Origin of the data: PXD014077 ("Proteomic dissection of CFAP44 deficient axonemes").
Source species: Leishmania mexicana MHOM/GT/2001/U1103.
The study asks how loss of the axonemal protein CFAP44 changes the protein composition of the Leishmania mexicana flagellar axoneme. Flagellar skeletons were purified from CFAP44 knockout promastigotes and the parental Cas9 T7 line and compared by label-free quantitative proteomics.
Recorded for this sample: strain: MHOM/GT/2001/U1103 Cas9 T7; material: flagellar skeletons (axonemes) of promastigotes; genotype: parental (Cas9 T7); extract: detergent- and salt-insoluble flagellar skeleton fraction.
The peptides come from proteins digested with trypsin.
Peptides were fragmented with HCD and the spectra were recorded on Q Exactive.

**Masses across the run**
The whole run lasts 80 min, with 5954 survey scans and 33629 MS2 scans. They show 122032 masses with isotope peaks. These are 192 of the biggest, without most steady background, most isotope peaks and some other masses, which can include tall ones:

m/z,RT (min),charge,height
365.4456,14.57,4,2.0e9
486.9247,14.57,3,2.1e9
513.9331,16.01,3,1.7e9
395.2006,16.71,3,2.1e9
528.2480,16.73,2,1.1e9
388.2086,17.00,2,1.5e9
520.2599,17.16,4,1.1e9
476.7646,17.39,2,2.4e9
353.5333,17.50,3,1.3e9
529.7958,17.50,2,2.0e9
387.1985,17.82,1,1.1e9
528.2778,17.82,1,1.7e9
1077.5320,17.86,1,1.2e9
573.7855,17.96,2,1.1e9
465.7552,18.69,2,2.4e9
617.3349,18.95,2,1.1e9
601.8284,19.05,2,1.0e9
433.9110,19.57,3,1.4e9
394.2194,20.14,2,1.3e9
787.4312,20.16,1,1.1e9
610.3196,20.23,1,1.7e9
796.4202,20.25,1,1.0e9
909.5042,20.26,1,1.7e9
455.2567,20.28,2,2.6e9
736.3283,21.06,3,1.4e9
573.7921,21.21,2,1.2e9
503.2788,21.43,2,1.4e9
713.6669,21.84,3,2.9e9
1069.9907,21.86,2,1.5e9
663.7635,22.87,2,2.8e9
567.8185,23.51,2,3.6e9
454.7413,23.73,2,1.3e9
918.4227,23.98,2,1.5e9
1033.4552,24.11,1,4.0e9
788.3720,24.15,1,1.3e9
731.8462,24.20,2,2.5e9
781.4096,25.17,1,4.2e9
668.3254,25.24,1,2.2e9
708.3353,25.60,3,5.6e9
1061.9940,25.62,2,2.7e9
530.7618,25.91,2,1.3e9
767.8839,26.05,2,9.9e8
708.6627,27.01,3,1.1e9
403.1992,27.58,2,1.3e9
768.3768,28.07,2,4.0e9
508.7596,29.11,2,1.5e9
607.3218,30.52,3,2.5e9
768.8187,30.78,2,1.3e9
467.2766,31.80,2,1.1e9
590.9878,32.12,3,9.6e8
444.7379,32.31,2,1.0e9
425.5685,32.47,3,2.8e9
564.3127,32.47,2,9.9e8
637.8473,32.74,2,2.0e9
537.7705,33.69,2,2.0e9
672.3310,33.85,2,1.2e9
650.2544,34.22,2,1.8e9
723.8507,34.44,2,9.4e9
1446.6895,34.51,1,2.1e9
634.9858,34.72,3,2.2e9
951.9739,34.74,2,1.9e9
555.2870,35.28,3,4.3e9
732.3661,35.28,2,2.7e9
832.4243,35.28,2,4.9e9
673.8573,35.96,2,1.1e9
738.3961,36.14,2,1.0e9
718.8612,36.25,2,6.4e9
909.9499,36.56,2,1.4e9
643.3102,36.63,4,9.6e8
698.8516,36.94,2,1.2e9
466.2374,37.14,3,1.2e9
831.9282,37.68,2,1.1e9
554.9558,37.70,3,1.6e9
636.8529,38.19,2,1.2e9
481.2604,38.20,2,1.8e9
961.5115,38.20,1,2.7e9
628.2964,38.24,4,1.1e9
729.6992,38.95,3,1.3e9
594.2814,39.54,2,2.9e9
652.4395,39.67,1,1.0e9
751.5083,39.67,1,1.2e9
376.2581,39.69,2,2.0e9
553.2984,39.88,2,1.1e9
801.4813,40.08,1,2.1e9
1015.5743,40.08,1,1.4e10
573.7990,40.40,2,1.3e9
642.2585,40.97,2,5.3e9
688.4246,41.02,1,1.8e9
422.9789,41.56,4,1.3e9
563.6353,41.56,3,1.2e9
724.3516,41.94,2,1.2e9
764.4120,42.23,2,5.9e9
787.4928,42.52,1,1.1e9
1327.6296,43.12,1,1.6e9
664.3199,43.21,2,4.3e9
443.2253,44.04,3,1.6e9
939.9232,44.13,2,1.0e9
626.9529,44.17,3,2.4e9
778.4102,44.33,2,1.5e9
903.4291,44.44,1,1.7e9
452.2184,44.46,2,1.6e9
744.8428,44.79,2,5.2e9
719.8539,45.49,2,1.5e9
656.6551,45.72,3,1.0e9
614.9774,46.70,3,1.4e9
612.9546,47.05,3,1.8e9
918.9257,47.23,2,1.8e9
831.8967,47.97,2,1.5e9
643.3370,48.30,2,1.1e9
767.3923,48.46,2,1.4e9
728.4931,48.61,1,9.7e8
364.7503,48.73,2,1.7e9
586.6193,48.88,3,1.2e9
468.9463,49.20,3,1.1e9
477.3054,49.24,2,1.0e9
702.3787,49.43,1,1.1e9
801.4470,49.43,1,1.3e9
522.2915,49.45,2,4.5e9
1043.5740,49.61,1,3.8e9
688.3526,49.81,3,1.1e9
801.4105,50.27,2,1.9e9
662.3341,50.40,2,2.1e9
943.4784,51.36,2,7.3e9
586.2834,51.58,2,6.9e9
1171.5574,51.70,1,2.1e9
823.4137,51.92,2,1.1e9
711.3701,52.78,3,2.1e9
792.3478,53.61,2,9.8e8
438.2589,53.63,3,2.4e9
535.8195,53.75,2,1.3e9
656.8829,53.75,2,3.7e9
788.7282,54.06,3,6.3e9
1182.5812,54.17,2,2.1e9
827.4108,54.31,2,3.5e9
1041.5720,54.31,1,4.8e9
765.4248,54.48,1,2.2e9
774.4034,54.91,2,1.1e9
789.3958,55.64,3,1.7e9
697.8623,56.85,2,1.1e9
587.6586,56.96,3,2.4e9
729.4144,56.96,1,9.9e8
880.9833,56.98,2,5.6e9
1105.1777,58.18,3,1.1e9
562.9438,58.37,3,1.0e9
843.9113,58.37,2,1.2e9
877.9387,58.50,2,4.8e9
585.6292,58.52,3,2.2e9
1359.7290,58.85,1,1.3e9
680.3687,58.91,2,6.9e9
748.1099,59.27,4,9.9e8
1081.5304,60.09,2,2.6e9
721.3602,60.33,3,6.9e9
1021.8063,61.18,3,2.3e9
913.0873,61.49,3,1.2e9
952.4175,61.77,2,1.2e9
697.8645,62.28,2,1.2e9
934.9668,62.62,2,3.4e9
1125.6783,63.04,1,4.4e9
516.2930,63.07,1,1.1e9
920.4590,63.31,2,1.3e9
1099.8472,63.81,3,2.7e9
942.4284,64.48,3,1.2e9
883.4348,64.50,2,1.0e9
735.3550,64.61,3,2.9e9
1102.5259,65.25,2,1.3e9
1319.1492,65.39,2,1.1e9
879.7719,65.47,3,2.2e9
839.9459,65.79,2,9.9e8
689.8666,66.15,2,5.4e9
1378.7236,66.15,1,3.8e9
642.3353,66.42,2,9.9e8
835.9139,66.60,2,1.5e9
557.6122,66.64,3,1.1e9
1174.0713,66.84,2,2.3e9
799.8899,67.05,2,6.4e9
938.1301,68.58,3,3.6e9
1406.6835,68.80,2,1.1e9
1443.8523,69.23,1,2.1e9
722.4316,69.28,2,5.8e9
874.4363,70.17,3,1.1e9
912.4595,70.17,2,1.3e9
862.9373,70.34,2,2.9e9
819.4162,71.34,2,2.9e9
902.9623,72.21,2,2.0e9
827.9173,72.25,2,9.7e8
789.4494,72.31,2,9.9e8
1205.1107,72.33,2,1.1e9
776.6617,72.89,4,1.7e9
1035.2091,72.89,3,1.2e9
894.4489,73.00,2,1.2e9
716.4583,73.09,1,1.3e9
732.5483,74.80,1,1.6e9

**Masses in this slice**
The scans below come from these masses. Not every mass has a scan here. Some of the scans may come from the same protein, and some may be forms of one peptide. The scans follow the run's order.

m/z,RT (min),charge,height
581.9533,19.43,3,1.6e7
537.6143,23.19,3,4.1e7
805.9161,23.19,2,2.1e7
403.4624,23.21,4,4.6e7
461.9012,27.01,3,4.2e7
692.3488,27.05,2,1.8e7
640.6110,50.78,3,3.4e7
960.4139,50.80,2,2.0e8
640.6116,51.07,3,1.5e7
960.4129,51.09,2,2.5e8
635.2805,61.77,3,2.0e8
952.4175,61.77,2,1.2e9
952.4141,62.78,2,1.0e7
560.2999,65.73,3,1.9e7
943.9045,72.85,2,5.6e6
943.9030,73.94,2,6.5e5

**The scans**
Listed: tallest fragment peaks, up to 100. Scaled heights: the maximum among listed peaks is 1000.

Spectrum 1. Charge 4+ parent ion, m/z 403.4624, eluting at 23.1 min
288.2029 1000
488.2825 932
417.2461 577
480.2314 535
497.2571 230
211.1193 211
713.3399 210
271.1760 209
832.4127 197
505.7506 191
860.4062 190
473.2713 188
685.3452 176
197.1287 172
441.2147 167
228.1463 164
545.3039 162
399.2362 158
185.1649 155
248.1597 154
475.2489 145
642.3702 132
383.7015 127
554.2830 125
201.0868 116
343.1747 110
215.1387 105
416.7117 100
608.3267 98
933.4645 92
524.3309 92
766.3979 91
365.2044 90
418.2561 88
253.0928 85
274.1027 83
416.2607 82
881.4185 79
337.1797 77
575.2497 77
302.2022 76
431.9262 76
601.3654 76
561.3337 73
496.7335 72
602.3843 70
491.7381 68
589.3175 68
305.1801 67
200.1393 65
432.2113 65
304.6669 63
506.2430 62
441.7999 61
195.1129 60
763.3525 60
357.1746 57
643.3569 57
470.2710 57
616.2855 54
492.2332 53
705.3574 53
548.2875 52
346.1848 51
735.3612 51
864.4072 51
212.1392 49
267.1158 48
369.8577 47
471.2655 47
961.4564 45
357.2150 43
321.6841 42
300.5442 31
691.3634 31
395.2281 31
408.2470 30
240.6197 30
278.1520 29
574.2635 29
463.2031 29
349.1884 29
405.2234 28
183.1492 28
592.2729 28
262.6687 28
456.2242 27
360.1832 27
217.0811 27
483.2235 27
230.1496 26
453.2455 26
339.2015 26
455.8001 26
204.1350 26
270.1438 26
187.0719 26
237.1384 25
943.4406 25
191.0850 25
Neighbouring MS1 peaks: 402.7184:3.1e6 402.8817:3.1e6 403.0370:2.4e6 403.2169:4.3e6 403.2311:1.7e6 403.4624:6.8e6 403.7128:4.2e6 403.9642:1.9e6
Best match: ARHDKTGDELAELR
Probability correct: 0.99
Fragment matches: {"int. AE": 201.0868, "b2-17": 211.1193, "int. KT-18": 212.1392, "b2": 228.1463, "int. KT": 230.1496, "b4^2": 240.6197, "int. HD": 253.0928, "y2-17": 271.1760, "int. TGD": 274.1027, "y2": 288.2029, "b5^2": 304.6669, "b6-18^2": 346.1848, "b3": 365.2044, "b7^2": 383.7015, "y3-18": 399.2362, "y3": 417.2461, "b8-18^2": 432.2113, "b8^2": 441.2147, "b4-17": 463.2031, "y4-18": 470.2710, "b4": 480.2314, "y4": 488.2825, "b9-18^2": 496.7335, "y5": 601.3654, "b5": 608.3267, "b6-18": 691.3634, "b7": 766.3979, "b8": 881.4185}

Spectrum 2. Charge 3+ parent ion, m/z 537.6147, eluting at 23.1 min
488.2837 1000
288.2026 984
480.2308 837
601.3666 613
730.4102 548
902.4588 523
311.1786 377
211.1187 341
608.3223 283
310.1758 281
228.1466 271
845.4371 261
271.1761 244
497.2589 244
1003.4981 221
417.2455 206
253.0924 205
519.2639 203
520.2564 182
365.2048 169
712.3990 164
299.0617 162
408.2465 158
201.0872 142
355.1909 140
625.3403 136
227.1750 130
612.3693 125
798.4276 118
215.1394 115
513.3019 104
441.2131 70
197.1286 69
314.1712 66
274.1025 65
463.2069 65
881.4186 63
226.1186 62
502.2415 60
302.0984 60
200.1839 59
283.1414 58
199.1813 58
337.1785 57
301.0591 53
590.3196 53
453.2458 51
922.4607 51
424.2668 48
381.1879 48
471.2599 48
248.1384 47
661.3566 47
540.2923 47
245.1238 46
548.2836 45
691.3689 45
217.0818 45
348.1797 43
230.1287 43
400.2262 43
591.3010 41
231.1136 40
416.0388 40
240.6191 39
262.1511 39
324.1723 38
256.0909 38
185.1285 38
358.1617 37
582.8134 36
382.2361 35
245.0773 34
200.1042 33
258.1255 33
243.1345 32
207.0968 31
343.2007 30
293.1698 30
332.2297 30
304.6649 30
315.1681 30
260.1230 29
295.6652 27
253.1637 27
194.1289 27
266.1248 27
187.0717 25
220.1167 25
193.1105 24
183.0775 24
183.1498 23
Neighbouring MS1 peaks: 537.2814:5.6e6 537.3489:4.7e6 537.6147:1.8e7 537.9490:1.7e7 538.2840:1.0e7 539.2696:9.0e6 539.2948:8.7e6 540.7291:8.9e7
Same neutral mass as scan 1, at another charge and at about the same time. Recurring here: scan 1's b5, b5^2, b8, b8^2, y2, y3, y4 and y5.
Best match: ARHDKTGDELAELR
Probability correct: 0.99
Fragment matches: {"int. AE-18": 183.0775, "int. LA": 185.1285, "int. AE": 201.0872, "b2-17": 211.1187, "int. EL-28": 215.1394, "int. DE-28": 217.0818, "b2": 228.1466, "b4^2": 240.6191, "int. EL": 243.1345, "int. DE": 245.0773, "int. HD": 253.0924, "int. TGD-18": 256.0909, "y2-17": 271.1761, "int. TGD": 274.1025, "y2": 288.2026, "b5-18^2": 295.6652, "int. GDE": 302.0984, "b5^2": 304.6649, "int. ELA": 314.1712, "b3-17": 348.1797, "b6^2": 355.1909, "int. DEL": 358.1617, "b3": 365.2048, "int. HDK": 381.1879, "y3": 417.2455, "b8^2": 441.2131, "b4-17": 463.2069, "y4-17": 471.2599, "b4": 480.2308, "y4": 488.2837, "b5-18": 590.3196, "b5-17": 591.3010, "y5": 601.3666, "b5": 608.3223, "b6-18": 691.3689, "y6-18": 712.3990, "y6": 730.4102, "y7": 845.4371, "b8": 881.4186, "y8": 902.4588, "y9": 1003.4981}

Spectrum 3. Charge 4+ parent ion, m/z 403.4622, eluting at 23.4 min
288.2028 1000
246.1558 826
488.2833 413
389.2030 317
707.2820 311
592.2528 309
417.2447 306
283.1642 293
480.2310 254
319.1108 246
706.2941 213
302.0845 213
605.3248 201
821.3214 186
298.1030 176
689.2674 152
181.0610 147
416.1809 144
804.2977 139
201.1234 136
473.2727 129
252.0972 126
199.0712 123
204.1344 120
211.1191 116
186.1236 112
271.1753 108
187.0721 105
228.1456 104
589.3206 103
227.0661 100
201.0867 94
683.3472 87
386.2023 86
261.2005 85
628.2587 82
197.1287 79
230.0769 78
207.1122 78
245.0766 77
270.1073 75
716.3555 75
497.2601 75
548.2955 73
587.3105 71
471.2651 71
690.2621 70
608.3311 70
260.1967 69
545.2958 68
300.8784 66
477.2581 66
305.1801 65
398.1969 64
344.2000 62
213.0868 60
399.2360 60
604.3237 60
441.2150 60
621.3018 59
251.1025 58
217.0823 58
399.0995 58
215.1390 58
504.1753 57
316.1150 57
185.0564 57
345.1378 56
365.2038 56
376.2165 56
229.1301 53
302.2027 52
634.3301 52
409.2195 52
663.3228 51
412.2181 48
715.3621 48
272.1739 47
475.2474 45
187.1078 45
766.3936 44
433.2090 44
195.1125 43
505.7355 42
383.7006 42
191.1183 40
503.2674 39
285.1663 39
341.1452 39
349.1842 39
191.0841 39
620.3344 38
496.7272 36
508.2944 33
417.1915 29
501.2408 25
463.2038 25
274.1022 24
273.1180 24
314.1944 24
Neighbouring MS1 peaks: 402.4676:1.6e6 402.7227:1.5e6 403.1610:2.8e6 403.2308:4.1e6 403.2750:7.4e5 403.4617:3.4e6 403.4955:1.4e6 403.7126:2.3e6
Same precursor as scan 1 and at about the same time. Shared peaks include that scan's b4, b5, b7, b7^2, b8^2, y2, y3 and y4.
Best match: ARHDKTGDELAELR
Probability correct: 0.99
Fragment matches: {"b2-17": 211.1191, "b2": 228.1456, "y2-17": 271.1753, "int. TGD": 274.1022, "y2": 288.2028, "b3": 365.2038, "b7^2": 383.7006, "y3-18": 399.2360, "y3": 417.2447, "b8^2": 441.2150, "b4-17": 463.2038, "b4": 480.2310, "y4": 488.2833, "b9-18^2": 496.7272, "b9^2": 505.7355, "b5": 608.3311, "y12-18^2": 683.3472, "b7": 766.3936}

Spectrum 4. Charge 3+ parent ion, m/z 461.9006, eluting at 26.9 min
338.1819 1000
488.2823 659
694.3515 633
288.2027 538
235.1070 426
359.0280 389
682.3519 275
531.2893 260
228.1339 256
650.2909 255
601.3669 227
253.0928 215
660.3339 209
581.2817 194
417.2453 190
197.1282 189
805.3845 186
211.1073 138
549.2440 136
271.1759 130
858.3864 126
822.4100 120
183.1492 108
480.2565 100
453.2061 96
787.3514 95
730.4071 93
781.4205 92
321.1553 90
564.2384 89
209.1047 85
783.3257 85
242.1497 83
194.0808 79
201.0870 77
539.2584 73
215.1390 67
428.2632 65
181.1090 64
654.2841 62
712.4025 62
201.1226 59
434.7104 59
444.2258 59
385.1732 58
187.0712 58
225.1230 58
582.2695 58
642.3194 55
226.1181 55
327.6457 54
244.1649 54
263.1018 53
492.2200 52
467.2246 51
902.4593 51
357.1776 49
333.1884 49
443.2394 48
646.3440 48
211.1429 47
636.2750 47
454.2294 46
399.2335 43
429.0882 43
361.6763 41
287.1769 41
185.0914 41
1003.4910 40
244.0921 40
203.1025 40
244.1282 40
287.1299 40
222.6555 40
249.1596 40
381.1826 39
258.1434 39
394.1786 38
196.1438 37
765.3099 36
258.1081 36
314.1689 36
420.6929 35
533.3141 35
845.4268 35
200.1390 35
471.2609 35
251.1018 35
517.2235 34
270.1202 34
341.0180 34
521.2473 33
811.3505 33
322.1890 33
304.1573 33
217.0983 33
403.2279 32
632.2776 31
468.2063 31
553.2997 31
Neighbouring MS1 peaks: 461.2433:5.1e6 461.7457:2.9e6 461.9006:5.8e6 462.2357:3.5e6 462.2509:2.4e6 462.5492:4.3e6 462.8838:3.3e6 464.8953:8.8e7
Compared with scan 3, the neutral mass is about 227.14 Da lighter. Recurring here: that scan's y2, y3 and y4. Shifted by that mass, divided by the ion's charge: that scan's b4 to 253.0928 (b2 here), b7 to 539.2584 (b5 here), b8^2 to 327.6457 (b6^2 here).
Best match: HDKTGDELAELR
Probability correct: 0.99
Fragment matches: {"b2": 253.0928, "y2-17": 271.1759, "y2": 288.2027, "int. ELA": 314.1689, "b6^2": 327.6457, "y3-18": 399.2335, "y3": 417.2453, "y4-17": 471.2609, "y4": 488.2823, "b5-18": 521.2473, "b5": 539.2584, "y5": 601.3669, "b6-18": 636.2750, "b6": 654.2841, "y6-18": 712.4025, "y6": 730.4071, "b7-18": 765.3099, "b7": 783.3257, "y8": 902.4593}
Further peaks fit a co-eluting peptide: AAVTTFASR (2+, m/z 462.25): b3 242.1497, y3 333.1884, y4 480.2565, y6 682.3519, y7 781.4205

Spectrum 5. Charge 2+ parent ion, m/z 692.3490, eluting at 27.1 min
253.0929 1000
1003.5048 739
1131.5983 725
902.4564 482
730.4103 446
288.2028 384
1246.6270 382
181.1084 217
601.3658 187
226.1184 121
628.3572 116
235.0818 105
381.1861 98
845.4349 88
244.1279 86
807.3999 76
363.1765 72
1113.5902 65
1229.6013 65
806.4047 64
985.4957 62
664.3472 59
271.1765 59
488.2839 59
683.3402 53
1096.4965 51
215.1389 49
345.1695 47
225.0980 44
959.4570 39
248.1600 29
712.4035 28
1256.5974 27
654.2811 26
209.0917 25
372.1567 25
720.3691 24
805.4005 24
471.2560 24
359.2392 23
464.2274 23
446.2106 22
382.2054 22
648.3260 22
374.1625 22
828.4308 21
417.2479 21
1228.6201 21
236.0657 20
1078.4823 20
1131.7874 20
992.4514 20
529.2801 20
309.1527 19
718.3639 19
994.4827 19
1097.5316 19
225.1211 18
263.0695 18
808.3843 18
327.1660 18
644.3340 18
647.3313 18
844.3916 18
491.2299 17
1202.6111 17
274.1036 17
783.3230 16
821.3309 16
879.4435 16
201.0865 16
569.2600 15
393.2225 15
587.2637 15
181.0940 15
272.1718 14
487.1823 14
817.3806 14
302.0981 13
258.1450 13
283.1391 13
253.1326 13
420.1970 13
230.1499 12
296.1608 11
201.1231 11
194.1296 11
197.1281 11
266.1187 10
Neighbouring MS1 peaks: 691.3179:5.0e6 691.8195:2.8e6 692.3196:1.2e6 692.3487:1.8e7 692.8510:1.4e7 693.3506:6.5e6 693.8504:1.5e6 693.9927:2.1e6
The same neutral mass as scan 4, in a different charge state and at about the same time. The peaks in common include that scan's b6, b7, y2, y3, y4, y5, y6 and y8.
Best match: HDKTGDELAELR
Probability correct: 0.99
Fragment matches: {"int. AE": 201.0865, "a2": 225.0980, "int. KT": 230.1499, "b2-18": 235.0818, "int. DK": 244.1279, "b2": 253.0929, "y2-17": 271.1765, "int. TGD": 274.1036, "y2": 288.2028, "int. GDE": 302.0981, "b3-18": 363.1765, "b3": 381.1861, "y3": 417.2479, "b4-18": 464.2274, "y4-17": 471.2560, "y4": 488.2839, "y5": 601.3658, "b6": 654.2811, "parent-18^2": 683.3402, "y6-18": 712.4035, "y6": 730.4103, "b7": 783.3230, "y7": 845.4349, "y8": 902.4564, "y9-18": 985.4957, "y9": 1003.5048, "b10-18": 1078.4823, "b10": 1096.4965, "y10-18": 1113.5902, "y10": 1131.5983, "y11-18": 1228.6201, "y11-17": 1229.6013, "y11": 1246.6270}

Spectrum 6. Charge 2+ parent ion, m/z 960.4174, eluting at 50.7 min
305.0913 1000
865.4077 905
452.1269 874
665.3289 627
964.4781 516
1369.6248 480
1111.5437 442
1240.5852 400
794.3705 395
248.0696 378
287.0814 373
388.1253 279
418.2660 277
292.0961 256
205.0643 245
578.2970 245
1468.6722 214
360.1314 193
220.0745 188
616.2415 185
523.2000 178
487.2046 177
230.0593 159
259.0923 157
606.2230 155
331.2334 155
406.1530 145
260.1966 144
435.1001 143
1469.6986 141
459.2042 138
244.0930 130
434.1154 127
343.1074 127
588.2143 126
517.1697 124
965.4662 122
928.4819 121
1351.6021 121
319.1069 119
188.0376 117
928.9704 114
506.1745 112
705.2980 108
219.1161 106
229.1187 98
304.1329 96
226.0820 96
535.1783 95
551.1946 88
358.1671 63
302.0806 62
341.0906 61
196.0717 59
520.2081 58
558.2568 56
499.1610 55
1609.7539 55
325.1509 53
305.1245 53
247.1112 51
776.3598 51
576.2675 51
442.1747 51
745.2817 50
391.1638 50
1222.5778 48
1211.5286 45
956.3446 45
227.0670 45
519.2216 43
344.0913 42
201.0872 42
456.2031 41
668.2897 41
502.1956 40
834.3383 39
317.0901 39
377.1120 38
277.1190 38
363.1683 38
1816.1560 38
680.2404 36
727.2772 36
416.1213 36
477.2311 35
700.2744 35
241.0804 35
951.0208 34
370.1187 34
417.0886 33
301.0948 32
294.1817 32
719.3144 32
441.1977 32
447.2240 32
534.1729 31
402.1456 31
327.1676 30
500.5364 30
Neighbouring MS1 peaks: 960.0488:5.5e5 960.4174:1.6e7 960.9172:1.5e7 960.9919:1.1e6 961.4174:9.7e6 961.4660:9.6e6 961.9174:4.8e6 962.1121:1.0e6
Best match: C(cam)SGM(ox)VEEFVAESC(cam)SAIK
Probability correct: 0.99
Fragment matches: {"int. AE": 201.0872, "int. GM(ox)": 205.0643, "int. M(ox)V-28": 219.1161, "a2": 220.0745, "int. VE": 229.1187, "b2-18": 230.0593, "int. EE-18": 241.0804, "int. M(ox)V": 247.1112, "b2": 248.0696, "int. EE": 259.0923, "y2": 260.1966, "int. EF": 277.1190, "b3-18": 287.0814, "int. SGM(ox)": 292.0961, "int. C(cam)SA-18": 301.0948, "int. GM(ox)V": 304.1329, "b3": 305.0913, "int. C(cam)SA": 319.1069, "y3": 331.2334, "int. ESC(cam)": 377.1120, "b4-64": 388.1253, "int. SGM(ox)V": 391.1638, "y4": 418.2660, "b4-18": 434.1154, "int. EFVA": 447.2240, "b4": 452.1269, "a5": 523.2000, "b5": 551.1946, "y5": 578.2970, "b6-64": 616.2415, "y6": 665.3289, "b6": 680.2404, "b7-64": 745.2817, "y7-18": 776.3598, "y7": 794.3705, "y8": 865.4077, "b8": 956.3446, "y9": 964.4781, "y10": 1111.5437, "y11-18": 1222.5778, "y11": 1240.5852, "y12": 1369.6248}

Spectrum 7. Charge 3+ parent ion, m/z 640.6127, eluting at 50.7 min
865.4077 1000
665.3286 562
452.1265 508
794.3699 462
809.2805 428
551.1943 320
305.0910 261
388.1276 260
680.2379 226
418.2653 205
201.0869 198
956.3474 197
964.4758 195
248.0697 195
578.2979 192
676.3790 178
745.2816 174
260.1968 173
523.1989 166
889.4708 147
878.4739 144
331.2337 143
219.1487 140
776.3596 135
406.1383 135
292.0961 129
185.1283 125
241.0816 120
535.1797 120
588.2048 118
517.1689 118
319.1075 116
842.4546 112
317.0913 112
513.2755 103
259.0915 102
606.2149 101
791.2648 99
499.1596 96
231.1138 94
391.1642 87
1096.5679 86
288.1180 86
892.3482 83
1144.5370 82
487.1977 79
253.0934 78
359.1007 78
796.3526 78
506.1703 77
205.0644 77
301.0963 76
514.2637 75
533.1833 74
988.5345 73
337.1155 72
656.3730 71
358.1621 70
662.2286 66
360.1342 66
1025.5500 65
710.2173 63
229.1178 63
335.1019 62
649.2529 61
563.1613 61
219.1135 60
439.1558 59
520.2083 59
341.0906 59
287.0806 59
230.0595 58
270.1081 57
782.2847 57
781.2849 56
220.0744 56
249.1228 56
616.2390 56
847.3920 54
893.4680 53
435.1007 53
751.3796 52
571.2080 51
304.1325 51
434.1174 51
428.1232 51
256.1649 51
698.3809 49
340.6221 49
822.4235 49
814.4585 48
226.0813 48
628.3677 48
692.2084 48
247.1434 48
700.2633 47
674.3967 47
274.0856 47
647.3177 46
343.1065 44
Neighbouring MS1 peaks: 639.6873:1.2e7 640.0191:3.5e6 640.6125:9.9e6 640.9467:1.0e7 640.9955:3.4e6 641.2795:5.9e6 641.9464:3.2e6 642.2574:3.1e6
Same neutral mass as scan 6, in a different charge state and at about the same time. Recurring here: scan 6's y2, y3, y4, y5, y6, y7, y8 and y9.
Best match: C(cam)SGM(ox)VEEFVAESC(cam)SAIK
Probability correct: 0.99
Fragment matches: {"int. AI": 185.1283, "int. AE": 201.0869, "int. GM(ox)": 205.0644, "int. FV-28": 219.1487, "a2": 220.0744, "int. VE": 229.1178, "b2-18": 230.0595, "int. EE-18": 241.0816, "int. FV": 247.1434, "b2": 248.0697, "int. EE": 259.0915, "y2": 260.1968, "int. AES-18": 270.1081, "int. SGM(ox)-18": 274.0856, "b3-18": 287.0806, "int. AES": 288.1180, "int. SGM(ox)": 292.0961, "int. C(cam)SA-18": 301.0963, "int. GM(ox)V": 304.1325, "b3": 305.0910, "int. SC(cam)S-18": 317.0913, "int. C(cam)SA": 319.1075, "y3": 331.2337, "int. SC(cam)S": 335.1019, "int. VEE": 358.1621, "b4-64": 388.1276, "int. SGM(ox)V": 391.1642, "int. SC(cam)SA": 406.1383, "y4": 418.2653, "b4-18": 434.1174, "b4": 452.1265, "b5-64": 487.1977, "a5": 523.1989, "b5-18": 533.1833, "b5": 551.1943, "y5": 578.2979, "b6-64": 616.2390, "y6-18": 647.3177, "b6-18": 662.2286, "y6": 665.3286, "b6": 680.2379, "b7-64": 745.2816, "y7-18": 776.3596, "a7": 781.2849, "a7 M+1": 782.2847, "b7-18": 791.2648, "y7": 794.3699, "b7": 809.2805, "y8-18": 847.3920, "y8": 865.4077, "b8-64": 892.3482, "b8": 956.3474, "y9": 964.4758}

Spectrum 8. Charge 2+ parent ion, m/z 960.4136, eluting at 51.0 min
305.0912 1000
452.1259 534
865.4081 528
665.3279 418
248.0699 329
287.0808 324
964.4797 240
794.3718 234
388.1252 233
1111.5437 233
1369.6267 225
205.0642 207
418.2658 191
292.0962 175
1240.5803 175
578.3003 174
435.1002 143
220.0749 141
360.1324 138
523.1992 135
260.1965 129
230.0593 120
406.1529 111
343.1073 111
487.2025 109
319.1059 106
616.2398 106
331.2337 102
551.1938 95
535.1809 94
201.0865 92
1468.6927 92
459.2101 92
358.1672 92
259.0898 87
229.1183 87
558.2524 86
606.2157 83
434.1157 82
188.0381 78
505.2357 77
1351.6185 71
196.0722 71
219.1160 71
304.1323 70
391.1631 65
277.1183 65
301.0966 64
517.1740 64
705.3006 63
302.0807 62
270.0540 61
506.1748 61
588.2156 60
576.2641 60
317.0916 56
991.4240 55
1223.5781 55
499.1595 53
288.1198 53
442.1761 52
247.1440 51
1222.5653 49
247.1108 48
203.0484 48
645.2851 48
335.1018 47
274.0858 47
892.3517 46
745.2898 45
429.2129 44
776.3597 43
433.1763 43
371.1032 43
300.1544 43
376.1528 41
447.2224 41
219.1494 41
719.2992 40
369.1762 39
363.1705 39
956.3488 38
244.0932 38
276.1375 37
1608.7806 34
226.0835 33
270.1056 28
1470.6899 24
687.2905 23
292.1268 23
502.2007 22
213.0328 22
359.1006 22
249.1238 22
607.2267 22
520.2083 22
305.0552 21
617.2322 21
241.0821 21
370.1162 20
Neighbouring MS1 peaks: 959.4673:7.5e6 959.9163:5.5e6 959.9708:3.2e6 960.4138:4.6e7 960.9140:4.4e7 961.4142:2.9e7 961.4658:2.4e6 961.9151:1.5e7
Same neutral mass as scan 7, in a different charge state and at about the same time. Shared peaks include scan 7's y2, y3, y4, y5, y6, y7, y8 and y9.
Best match: C(cam)SGM(ox)VEEFVAESC(cam)SAIK
Probability correct: 0.99
Fragment matches: {"int. AE": 201.0865, "int. GM(ox)": 205.0642, "int. M(ox)V-28": 219.1160, "int. FV-28": 219.1494, "a2": 220.0749, "int. VE": 229.1183, "b2-18": 230.0593, "int. EE-18": 241.0821, "int. M(ox)V": 247.1108, "int. FV": 247.1440, "b2": 248.0699, "int. EF-28": 249.1238, "int. EE": 259.0898, "y2": 260.1965, "int. SGM(ox)-18": 274.0858, "int. EF": 277.1183, "b3-18": 287.0808, "int. AES": 288.1198, "int. SGM(ox)": 292.0962, "int. VAE": 300.1544, "int. C(cam)SA-18": 301.0966, "int. GM(ox)V": 304.1323, "b3": 305.0912, "int. SC(cam)S-18": 317.0916, "int. C(cam)SA": 319.1059, "y3": 331.2337, "int. SC(cam)S": 335.1018, "int. M(ox)VE": 376.1528, "b4-64": 388.1252, "int. SGM(ox)V": 391.1631, "y4": 418.2658, "int. GM(ox)VE": 433.1763, "b4-18": 434.1157, "int. EFVA": 447.2224, "b4": 452.1259, "a5": 523.1992, "b5": 551.1938, "y5": 578.3003, "b6-64": 616.2398, "y6": 665.3279, "y7-18": 776.3597, "y7": 794.3718, "y8": 865.4081, "b8-64": 892.3517, "b8": 956.3488, "y9": 964.4797, "b9-64": 991.4240, "y10": 1111.5437, "y11-18": 1222.5653, "y11-18 M+1": 1223.5781, "y11": 1240.5803, "y12-18": 1351.6185, "y12": 1369.6267, "y13": 1468.6927}

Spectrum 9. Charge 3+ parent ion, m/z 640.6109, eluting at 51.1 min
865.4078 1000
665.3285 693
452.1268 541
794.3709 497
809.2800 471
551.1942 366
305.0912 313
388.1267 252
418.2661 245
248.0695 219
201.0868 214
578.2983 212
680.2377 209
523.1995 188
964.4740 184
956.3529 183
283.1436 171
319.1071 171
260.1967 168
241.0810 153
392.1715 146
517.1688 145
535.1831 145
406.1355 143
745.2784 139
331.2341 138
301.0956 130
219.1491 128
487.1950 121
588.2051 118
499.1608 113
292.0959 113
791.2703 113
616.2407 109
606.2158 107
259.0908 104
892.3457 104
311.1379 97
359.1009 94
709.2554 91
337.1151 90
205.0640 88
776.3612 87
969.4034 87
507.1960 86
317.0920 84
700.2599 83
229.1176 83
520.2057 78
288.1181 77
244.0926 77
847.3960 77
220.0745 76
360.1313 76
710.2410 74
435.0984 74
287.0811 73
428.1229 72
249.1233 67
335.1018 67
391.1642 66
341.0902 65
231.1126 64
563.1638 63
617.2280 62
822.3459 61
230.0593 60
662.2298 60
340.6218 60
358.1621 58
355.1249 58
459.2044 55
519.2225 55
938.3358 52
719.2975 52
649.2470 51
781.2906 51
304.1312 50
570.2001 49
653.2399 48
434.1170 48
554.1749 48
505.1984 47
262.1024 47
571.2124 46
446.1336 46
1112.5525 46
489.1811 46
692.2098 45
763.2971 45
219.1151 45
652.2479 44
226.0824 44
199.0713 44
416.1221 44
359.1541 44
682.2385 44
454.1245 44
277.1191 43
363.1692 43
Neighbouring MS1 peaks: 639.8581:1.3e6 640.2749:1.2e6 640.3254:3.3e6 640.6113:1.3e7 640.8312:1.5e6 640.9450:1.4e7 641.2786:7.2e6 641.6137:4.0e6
The same neutral mass as scan 8, in a different charge state and at about the same time. Shared peaks include that scan's y2, y3, y4, y5, y6, y7, y8 and y9.
Best match: C(cam)SGM(ox)VEEFVAESC(cam)SAIK
Probability correct: 0.99
Fragment matches: {"int. AE": 201.0868, "int. GM(ox)": 205.0640, "a2": 220.0745, "int. VE": 229.1176, "b2-18": 230.0593, "int. EE-18": 241.0810, "b2": 248.0695, "int. EF-28": 249.1233, "int. EE": 259.0908, "y2": 260.1967, "int. EF": 277.1191, "b3-18": 287.0811, "int. AES": 288.1181, "int. SGM(ox)": 292.0959, "int. C(cam)SA-18": 301.0956, "int. GM(ox)V": 304.1312, "b3": 305.0912, "int. SC(cam)S-18": 317.0920, "int. C(cam)SA": 319.1071, "y3": 331.2341, "int. SC(cam)S": 335.1018, "int. VEE": 358.1621, "b4-64": 388.1267, "int. SGM(ox)V": 391.1642, "int. SC(cam)SA": 406.1355, "y4": 418.2661, "b4-18": 434.1170, "b4": 452.1268, "b5-64": 487.1950, "int. M(ox)VEE": 505.1984, "a5": 523.1995, "b5": 551.1942, "y5": 578.2983, "b6-64": 616.2407, "b6-18": 662.2298, "y6": 665.3285, "b6": 680.2377, "b7-64": 745.2784, "y7-18": 776.3612, "a7": 781.2906, "b7-18": 791.2703, "y7": 794.3709, "b7": 809.2800, "y8-18": 847.3960, "y8": 865.4078, "b8-64": 892.3457, "b8-18": 938.3358, "b8": 956.3529, "y9": 964.4740}

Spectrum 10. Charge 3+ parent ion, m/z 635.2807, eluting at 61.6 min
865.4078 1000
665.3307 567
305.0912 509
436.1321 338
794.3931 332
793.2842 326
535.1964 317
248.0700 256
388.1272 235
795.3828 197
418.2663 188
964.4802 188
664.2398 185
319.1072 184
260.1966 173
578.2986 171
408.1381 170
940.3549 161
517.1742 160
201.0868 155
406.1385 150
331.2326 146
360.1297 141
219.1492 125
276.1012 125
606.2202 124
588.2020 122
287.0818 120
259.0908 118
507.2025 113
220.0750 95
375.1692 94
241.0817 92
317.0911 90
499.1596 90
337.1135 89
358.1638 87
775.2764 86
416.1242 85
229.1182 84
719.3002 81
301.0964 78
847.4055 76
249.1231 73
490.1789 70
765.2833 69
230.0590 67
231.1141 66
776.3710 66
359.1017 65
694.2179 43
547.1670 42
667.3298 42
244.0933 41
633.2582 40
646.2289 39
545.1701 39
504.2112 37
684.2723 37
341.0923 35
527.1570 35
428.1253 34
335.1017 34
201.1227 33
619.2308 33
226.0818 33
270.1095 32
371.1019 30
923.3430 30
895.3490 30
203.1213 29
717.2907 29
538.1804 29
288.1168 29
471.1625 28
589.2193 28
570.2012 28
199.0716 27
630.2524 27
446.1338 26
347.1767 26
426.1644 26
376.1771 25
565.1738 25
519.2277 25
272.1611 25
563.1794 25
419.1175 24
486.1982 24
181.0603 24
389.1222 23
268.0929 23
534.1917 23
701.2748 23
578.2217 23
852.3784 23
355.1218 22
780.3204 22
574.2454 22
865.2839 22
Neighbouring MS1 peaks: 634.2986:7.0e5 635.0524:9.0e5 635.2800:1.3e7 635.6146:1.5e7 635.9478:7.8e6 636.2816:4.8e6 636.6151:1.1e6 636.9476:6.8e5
Compared with scan 9, the neutral mass is about 15.99 Da lighter. Recurring here: that scan's b3, y2, y3, y4, y5, y6, y8 and y9. Shifted by that mass: that scan's b4 to 436.1321, b5 to 535.1964, b6 to 664.2398, b7 to 793.2842, b8 to 940.3549.
Best match: C(cam)SGMVEEFVAESC(cam)SAIK
Probability correct: 0.99
Fragment matches: {"int. AE": 201.0868, "y4-17^2": 201.1227, "int. MV-28": 203.1213, "a2": 220.0750, "int. VE": 229.1182, "b2-18": 230.0590, "int. MV": 231.1141, "int. EE-18": 241.0817, "b2": 248.0700, "int. EE": 259.0908, "y2": 260.1966, "int. AES-18": 270.1095, "int. SAI": 272.1611, "int. SGM": 276.1012, "b3-18": 287.0818, "int. AES": 288.1168, "int. C(cam)SA-18": 301.0964, "b3": 305.0912, "int. SC(cam)S-18": 317.0911, "int. C(cam)SA": 319.1072, "y3": 331.2326, "int. SC(cam)S": 335.1017, "int. VEE": 358.1638, "int. SGMV": 375.1692, "int. SC(cam)SA": 406.1385, "a4": 408.1381, "y4": 418.2663, "b4": 436.1321, "a5": 507.2025, "b5": 535.1964, "y5": 578.2986, "b6-18": 646.2289, "b6": 664.2398, "y6": 665.3307, "b7-18": 775.2764, "b7": 793.2842, "y8-18": 847.4055, "y8": 865.4078, "b8": 940.3549, "y9": 964.4802}

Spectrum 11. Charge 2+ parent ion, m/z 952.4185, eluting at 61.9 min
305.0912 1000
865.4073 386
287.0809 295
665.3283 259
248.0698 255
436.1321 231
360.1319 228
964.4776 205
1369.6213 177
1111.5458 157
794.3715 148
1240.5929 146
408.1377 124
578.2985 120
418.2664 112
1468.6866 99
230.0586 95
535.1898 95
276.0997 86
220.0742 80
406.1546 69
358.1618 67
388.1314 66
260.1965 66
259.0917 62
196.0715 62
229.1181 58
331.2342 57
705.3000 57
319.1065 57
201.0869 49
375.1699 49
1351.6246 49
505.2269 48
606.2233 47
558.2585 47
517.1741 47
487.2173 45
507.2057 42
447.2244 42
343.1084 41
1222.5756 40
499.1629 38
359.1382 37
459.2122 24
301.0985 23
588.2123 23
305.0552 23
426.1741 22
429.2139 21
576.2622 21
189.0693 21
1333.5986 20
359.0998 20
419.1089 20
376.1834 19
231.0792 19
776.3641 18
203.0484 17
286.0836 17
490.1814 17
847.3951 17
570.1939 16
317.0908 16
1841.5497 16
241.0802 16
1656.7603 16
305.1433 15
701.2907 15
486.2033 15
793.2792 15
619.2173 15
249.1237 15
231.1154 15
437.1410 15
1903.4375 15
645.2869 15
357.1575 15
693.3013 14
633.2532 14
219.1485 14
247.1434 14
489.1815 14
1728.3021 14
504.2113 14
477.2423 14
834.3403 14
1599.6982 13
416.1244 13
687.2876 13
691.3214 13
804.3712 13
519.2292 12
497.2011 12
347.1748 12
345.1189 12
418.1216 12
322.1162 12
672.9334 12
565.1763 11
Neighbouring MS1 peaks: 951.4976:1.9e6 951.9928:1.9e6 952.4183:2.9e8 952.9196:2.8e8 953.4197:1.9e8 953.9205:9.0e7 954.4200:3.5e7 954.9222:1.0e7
The same neutral mass as scan 10, at another charge and at about the same time. The peaks in common include scan 10's b7, y2, y3, y4, y5, y6, y8 and y9.
Best match: C(cam)SGMVEEFVAESC(cam)SAIK
Probability correct: 0.99
Fragment matches: {"int. GM": 189.0693, "int. AE": 201.0869, "int. FV-28": 219.1485, "a2": 220.0742, "int. VE": 229.1181, "b2-18": 230.0586, "int. MV": 231.1154, "int. EE-18": 241.0802, "int. FV": 247.1434, "b2": 248.0698, "int. EE": 259.0917, "y2": 260.1965, "int. SGM": 276.0997, "b3-18": 287.0809, "int. C(cam)SA-18": 301.0985, "b3": 305.0912, "int. C(cam)SA": 319.1065, "y3": 331.2342, "int. VEE": 358.1618, "int. SGMV": 375.1699, "int. EFV": 376.1834, "a4": 408.1377, "b4-18": 418.1216, "y4": 418.2664, "b4": 436.1321, "int. EFVA": 447.2244, "int. VEEF": 505.2269, "y5": 578.2985, "y6": 665.3283, "y7-18": 776.3641, "b7": 793.2792, "y7": 794.3715, "y8-18": 847.3951, "y8": 865.4073, "y9": 964.4776, "y10": 1111.5458, "y11-18": 1222.5756, "y11": 1240.5929, "y12-18": 1351.6246, "y12": 1369.6213, "y13": 1468.6866, "y15": 1656.7603}

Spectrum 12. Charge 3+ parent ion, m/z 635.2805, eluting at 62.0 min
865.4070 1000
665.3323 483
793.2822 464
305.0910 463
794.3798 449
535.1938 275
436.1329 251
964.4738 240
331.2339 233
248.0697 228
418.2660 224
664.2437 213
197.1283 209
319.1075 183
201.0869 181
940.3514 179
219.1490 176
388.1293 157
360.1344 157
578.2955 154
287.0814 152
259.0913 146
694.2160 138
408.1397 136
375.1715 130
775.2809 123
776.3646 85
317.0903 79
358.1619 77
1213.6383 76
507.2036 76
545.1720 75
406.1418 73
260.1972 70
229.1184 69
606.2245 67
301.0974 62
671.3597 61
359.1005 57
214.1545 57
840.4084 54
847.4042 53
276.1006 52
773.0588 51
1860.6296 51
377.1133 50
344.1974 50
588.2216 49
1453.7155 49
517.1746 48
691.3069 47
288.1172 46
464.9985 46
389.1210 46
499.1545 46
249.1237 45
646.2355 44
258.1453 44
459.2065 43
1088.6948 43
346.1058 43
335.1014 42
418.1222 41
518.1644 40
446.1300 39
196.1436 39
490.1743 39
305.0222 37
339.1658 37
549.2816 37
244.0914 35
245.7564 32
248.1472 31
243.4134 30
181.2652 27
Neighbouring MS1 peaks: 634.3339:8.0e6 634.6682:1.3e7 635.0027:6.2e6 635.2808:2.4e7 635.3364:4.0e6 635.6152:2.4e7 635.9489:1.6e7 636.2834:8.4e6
Same precursor as scan 10 and at about the same time. The peaks in common include that scan's b8, y2, y3, y4, y5, y6, y8 and y9.
Best match: C(cam)SGMVEEFVAESC(cam)SAIK
Probability correct: 0.99
Fragment matches: {"int. AE": 201.0869, "int. VE": 229.1184, "b2": 248.0697, "int. EE": 259.0913, "y2": 260.1972, "int. SGM": 276.1006, "b3-18": 287.0814, "int. AES": 288.1172, "int. C(cam)SA-18": 301.0974, "b3": 305.0910, "int. SC(cam)S-18": 317.0903, "int. C(cam)SA": 319.1075, "y3": 331.2339, "int. SC(cam)S": 335.1014, "int. VEE": 358.1619, "int. ESC(cam)-18": 359.1005, "int. SGMV": 375.1715, "int. ESC(cam)": 377.1133, "int. SC(cam)SA": 406.1418, "a4": 408.1397, "b4-18": 418.1222, "y4": 418.2660, "b4": 436.1329, "a5": 507.2036, "b5": 535.1938, "y5": 578.2955, "b6-18": 646.2355, "b6": 664.2437, "y6": 665.3323, "b7-18": 775.2809, "y7-18": 776.3646, "b7": 793.2822, "y7": 794.3798, "y8-18": 847.4042, "y8": 865.4070, "b8": 940.3514, "y9": 964.4738}

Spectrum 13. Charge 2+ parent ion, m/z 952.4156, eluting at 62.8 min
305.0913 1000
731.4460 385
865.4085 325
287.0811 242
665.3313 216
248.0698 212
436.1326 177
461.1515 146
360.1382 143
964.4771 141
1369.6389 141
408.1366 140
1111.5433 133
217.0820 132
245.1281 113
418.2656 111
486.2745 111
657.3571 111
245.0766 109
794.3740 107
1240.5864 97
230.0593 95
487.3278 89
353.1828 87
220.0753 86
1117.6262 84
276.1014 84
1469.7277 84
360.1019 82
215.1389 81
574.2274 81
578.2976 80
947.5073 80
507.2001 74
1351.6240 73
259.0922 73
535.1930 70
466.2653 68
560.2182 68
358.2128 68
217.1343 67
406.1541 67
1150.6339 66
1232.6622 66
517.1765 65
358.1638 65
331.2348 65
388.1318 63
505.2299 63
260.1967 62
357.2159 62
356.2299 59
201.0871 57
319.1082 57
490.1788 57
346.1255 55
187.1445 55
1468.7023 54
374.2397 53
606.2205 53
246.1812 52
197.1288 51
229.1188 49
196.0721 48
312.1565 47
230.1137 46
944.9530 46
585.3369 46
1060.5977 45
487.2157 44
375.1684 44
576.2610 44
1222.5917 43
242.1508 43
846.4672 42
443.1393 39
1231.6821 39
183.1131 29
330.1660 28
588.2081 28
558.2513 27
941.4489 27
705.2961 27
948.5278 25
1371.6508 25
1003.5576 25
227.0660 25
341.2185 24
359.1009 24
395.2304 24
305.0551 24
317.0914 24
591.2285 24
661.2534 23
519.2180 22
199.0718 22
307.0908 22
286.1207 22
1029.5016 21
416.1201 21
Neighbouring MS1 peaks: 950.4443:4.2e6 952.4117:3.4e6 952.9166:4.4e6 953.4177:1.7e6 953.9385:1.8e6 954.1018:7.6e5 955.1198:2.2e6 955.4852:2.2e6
Same neutral mass as scan 12, at another charge. The peaks in common include scan 12's y2, y3, y4, y5, y6, y7, y8 and y9.
Best match: C(cam)SGMVEEFVAESC(cam)SAIK
Probability correct: 0.99
Fragment matches: {"int. ES-18": 199.0718, "int. AE": 201.0871, "int. ES": 217.0820, "a2": 220.0753, "int. VE": 229.1188, "b2-18": 230.0593, "b2": 248.0698, "int. EE": 259.0922, "y2": 260.1967, "int. SGM": 276.1014, "b3-18": 287.0811, "b3": 305.0913, "int. C(cam)SA": 319.1082, "y3": 331.2348, "int. VEE": 358.1638, "int. SGMV": 375.1684, "a4": 408.1366, "y4": 418.2656, "b4": 436.1326, "int. VEEF": 505.2299, "y5": 578.2976, "y6": 665.3313, "y7": 794.3740, "y8": 865.4085, "y9": 964.4771, "y10": 1111.5433, "y11": 1240.5864, "y12-18": 1351.6240, "y12": 1369.6389, "y13": 1468.7023}

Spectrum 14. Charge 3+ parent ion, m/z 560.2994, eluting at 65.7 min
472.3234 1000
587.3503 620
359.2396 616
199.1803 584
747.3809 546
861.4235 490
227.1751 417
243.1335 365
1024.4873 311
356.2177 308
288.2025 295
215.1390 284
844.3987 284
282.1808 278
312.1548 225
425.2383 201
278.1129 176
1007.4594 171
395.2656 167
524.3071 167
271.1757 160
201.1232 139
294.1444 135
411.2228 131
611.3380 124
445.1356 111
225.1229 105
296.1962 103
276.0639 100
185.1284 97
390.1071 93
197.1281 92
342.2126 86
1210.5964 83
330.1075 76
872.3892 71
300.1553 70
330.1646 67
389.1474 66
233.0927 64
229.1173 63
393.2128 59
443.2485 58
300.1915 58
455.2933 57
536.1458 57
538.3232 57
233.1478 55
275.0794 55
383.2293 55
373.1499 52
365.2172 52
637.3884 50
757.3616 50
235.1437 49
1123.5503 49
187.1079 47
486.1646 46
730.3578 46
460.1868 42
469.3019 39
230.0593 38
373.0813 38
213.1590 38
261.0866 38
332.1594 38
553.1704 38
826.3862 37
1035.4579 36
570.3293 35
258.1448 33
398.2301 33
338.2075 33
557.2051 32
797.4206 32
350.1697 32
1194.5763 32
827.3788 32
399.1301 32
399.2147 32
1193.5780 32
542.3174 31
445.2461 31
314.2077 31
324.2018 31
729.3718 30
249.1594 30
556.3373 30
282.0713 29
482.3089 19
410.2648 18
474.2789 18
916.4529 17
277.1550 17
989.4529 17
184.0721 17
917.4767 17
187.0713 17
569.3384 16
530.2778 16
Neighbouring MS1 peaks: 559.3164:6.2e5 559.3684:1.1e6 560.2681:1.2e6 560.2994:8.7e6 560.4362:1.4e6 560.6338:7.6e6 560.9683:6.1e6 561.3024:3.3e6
Best match: LLELSVYNC(cam)DLALR
Probability correct: 0.99
Fragment matches: {"int. LA": 185.1284, "int. SV": 187.1079, "a2": 199.1803, "int. LS": 201.1232, "int. LE-28": 215.1390, "int. LE-18": 225.1229, "b2": 227.1751, "int. DL": 229.1173, "int. LE": 243.1335, "y2-17": 271.1757, "int. NC(cam)": 275.0794, "int. C(cam)D": 276.0639, "int. YN": 278.1129, "int. LSV-18": 282.1808, "y2": 288.2025, "int. DLA": 300.1553, "int. LSV": 300.1915, "int. ELS-18": 312.1548, "int. ELS": 330.1646, "int. SVY-18": 332.1594, "b3-18": 338.2075, "y3-17": 342.2126, "int. SVY": 350.1697, "b3": 356.2177, "y3": 359.2396, "int. C(cam)DL": 389.1474, "int. NC(cam)D": 390.1071, "int. LELS": 443.2485, "y4-17": 455.2933, "int. C(cam)DLA": 460.1868, "b4": 469.3019, "y4": 472.3234, "b5-18": 538.3232, "int. YNC(cam)D": 553.1704, "b5": 556.3373, "y5-18": 569.3384, "y5-17": 570.3293, "y5": 587.3503, "b6-18": 637.3884, "y6-18": 729.3718, "y6-17": 730.3578, "y6": 747.3809, "y7-17": 844.3987, "y7": 861.4235, "y8-17": 1007.4594, "y8": 1024.4873, "y9": 1123.5503, "y10": 1210.5964}

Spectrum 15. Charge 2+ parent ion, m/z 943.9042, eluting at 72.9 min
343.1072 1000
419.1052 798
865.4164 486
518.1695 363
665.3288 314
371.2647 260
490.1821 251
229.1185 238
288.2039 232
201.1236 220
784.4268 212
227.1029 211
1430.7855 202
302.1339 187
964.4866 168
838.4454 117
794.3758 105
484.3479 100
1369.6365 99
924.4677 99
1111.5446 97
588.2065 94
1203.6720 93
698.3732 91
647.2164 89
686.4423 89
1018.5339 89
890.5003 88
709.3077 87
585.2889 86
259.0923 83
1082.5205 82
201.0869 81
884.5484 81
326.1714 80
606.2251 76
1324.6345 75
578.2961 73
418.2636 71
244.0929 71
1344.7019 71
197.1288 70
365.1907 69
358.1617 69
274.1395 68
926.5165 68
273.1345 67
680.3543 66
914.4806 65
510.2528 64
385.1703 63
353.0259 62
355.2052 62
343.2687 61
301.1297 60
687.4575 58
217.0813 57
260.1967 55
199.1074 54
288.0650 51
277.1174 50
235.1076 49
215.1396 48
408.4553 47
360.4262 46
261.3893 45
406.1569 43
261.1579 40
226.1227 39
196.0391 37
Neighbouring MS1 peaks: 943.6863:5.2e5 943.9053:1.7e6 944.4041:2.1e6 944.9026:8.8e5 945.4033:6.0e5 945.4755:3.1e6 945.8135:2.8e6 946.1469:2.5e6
Against scan 13, this peptide measures about 17.02 Da lighter. Shared peaks include that scan's y2, y4, y5, y6, y7, y8, y10 and y12. Moved by the same mass: scan 13's b3 to 288.0650, b4 to 419.1052.
Best match: C(pyrocam)SGMVEEFVAESC(cam)SAIK
Probability correct: 0.70
Fragment matches: {"y2": 260.1967, "b3": 288.0650, "int. VEE": 358.1617, "y4": 418.2636, "b4": 419.1052, "a5": 490.1821, "b5": 518.1695, "y5": 578.2961, "b6": 647.2164, "y6": 665.3288, "y7": 794.3758, "y8": 865.4164, "y10": 1111.5446, "y12": 1369.6365}

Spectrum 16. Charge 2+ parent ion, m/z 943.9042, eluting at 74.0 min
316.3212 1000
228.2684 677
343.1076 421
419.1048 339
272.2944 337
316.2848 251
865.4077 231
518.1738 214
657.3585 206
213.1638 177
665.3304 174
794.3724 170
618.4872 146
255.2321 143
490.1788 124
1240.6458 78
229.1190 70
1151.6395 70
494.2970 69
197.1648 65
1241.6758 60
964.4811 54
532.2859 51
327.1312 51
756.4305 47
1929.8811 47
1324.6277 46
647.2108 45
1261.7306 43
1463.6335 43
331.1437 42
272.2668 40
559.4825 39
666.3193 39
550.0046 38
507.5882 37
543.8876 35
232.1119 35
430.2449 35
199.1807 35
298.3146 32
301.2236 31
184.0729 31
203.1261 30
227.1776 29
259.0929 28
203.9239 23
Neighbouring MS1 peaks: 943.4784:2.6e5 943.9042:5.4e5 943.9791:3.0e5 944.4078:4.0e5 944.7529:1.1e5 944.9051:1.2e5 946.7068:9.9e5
Best match: C(pyrocam)SGMVEEFVAESC(cam)SAIK
Probability correct: 0.35
Fragment matches: {"b4": 419.1048, "a5": 490.1788, "b5": 518.1738, "b6": 647.2108, "y6": 665.3304, "y7": 794.3724, "y8": 865.4077, "y9": 964.4811}

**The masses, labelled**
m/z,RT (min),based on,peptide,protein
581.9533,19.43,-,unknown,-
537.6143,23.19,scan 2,ARHDKTGDELAELR,Paraflagellar rod protein 2C (E9AQV6)
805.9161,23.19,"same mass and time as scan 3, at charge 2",ARHDKTGDELAELR,Paraflagellar rod protein 2C (E9AQV6)
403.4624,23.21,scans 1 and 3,ARHDKTGDELAELR,Paraflagellar rod protein 2C (E9AQV6)
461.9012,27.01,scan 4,HDKTGDELAELR,Paraflagellar rod protein 2C (E9AQV6)
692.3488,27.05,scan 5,HDKTGDELAELR,Paraflagellar rod protein 2C (E9AQV6)
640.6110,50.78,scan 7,C(cam)SGM(ox)VEEFVAESC(cam)SAIK,Paraflagellar rod protein 2C (E9AQV6)
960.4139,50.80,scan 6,C(cam)SGM(ox)VEEFVAESC(cam)SAIK,Paraflagellar rod protein 2C (E9AQV6)
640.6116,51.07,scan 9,C(cam)SGM(ox)VEEFVAESC(cam)SAIK,Paraflagellar rod protein 2C (E9AQV6)
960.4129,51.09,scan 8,C(cam)SGM(ox)VEEFVAESC(cam)SAIK,Paraflagellar rod protein 2C (E9AQV6)
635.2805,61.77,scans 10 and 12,C(cam)SGMVEEFVAESC(cam)SAIK,Paraflagellar rod protein 2C (E9AQV6)
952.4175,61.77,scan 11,C(cam)SGMVEEFVAESC(cam)SAIK,Paraflagellar rod protein 2C (E9AQV6)
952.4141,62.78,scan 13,C(cam)SGMVEEFVAESC(cam)SAIK,Paraflagellar rod protein 2C (E9AQV6)
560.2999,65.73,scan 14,LLELSVYNC(cam)DLALR,Paraflagellar rod protein 2C (E9AQV6)
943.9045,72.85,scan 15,C(pyrocam)SGMVEEFVAESC(cam)SAIK (uncertain),"Paraflagellar rod protein 2C (E9AQV6), if the peptide is right"
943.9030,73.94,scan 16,C(pyrocam)SGMVEEFVAESC(cam)SAIK (only a guess),"Paraflagellar rod protein 2C (E9AQV6), if the peptide is right"

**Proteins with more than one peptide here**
- Scans 1, 2, 3, 4, 5, 6, 7, 8, 9, 10, 11, 12, 13 and 14: 4 peptides of Paraflagellar rod protein 2C (LMXM_16_1430, E9AQV6). These scans cover residues 460-504 of its 668 residues. Scans 15 and 16 may belong here too.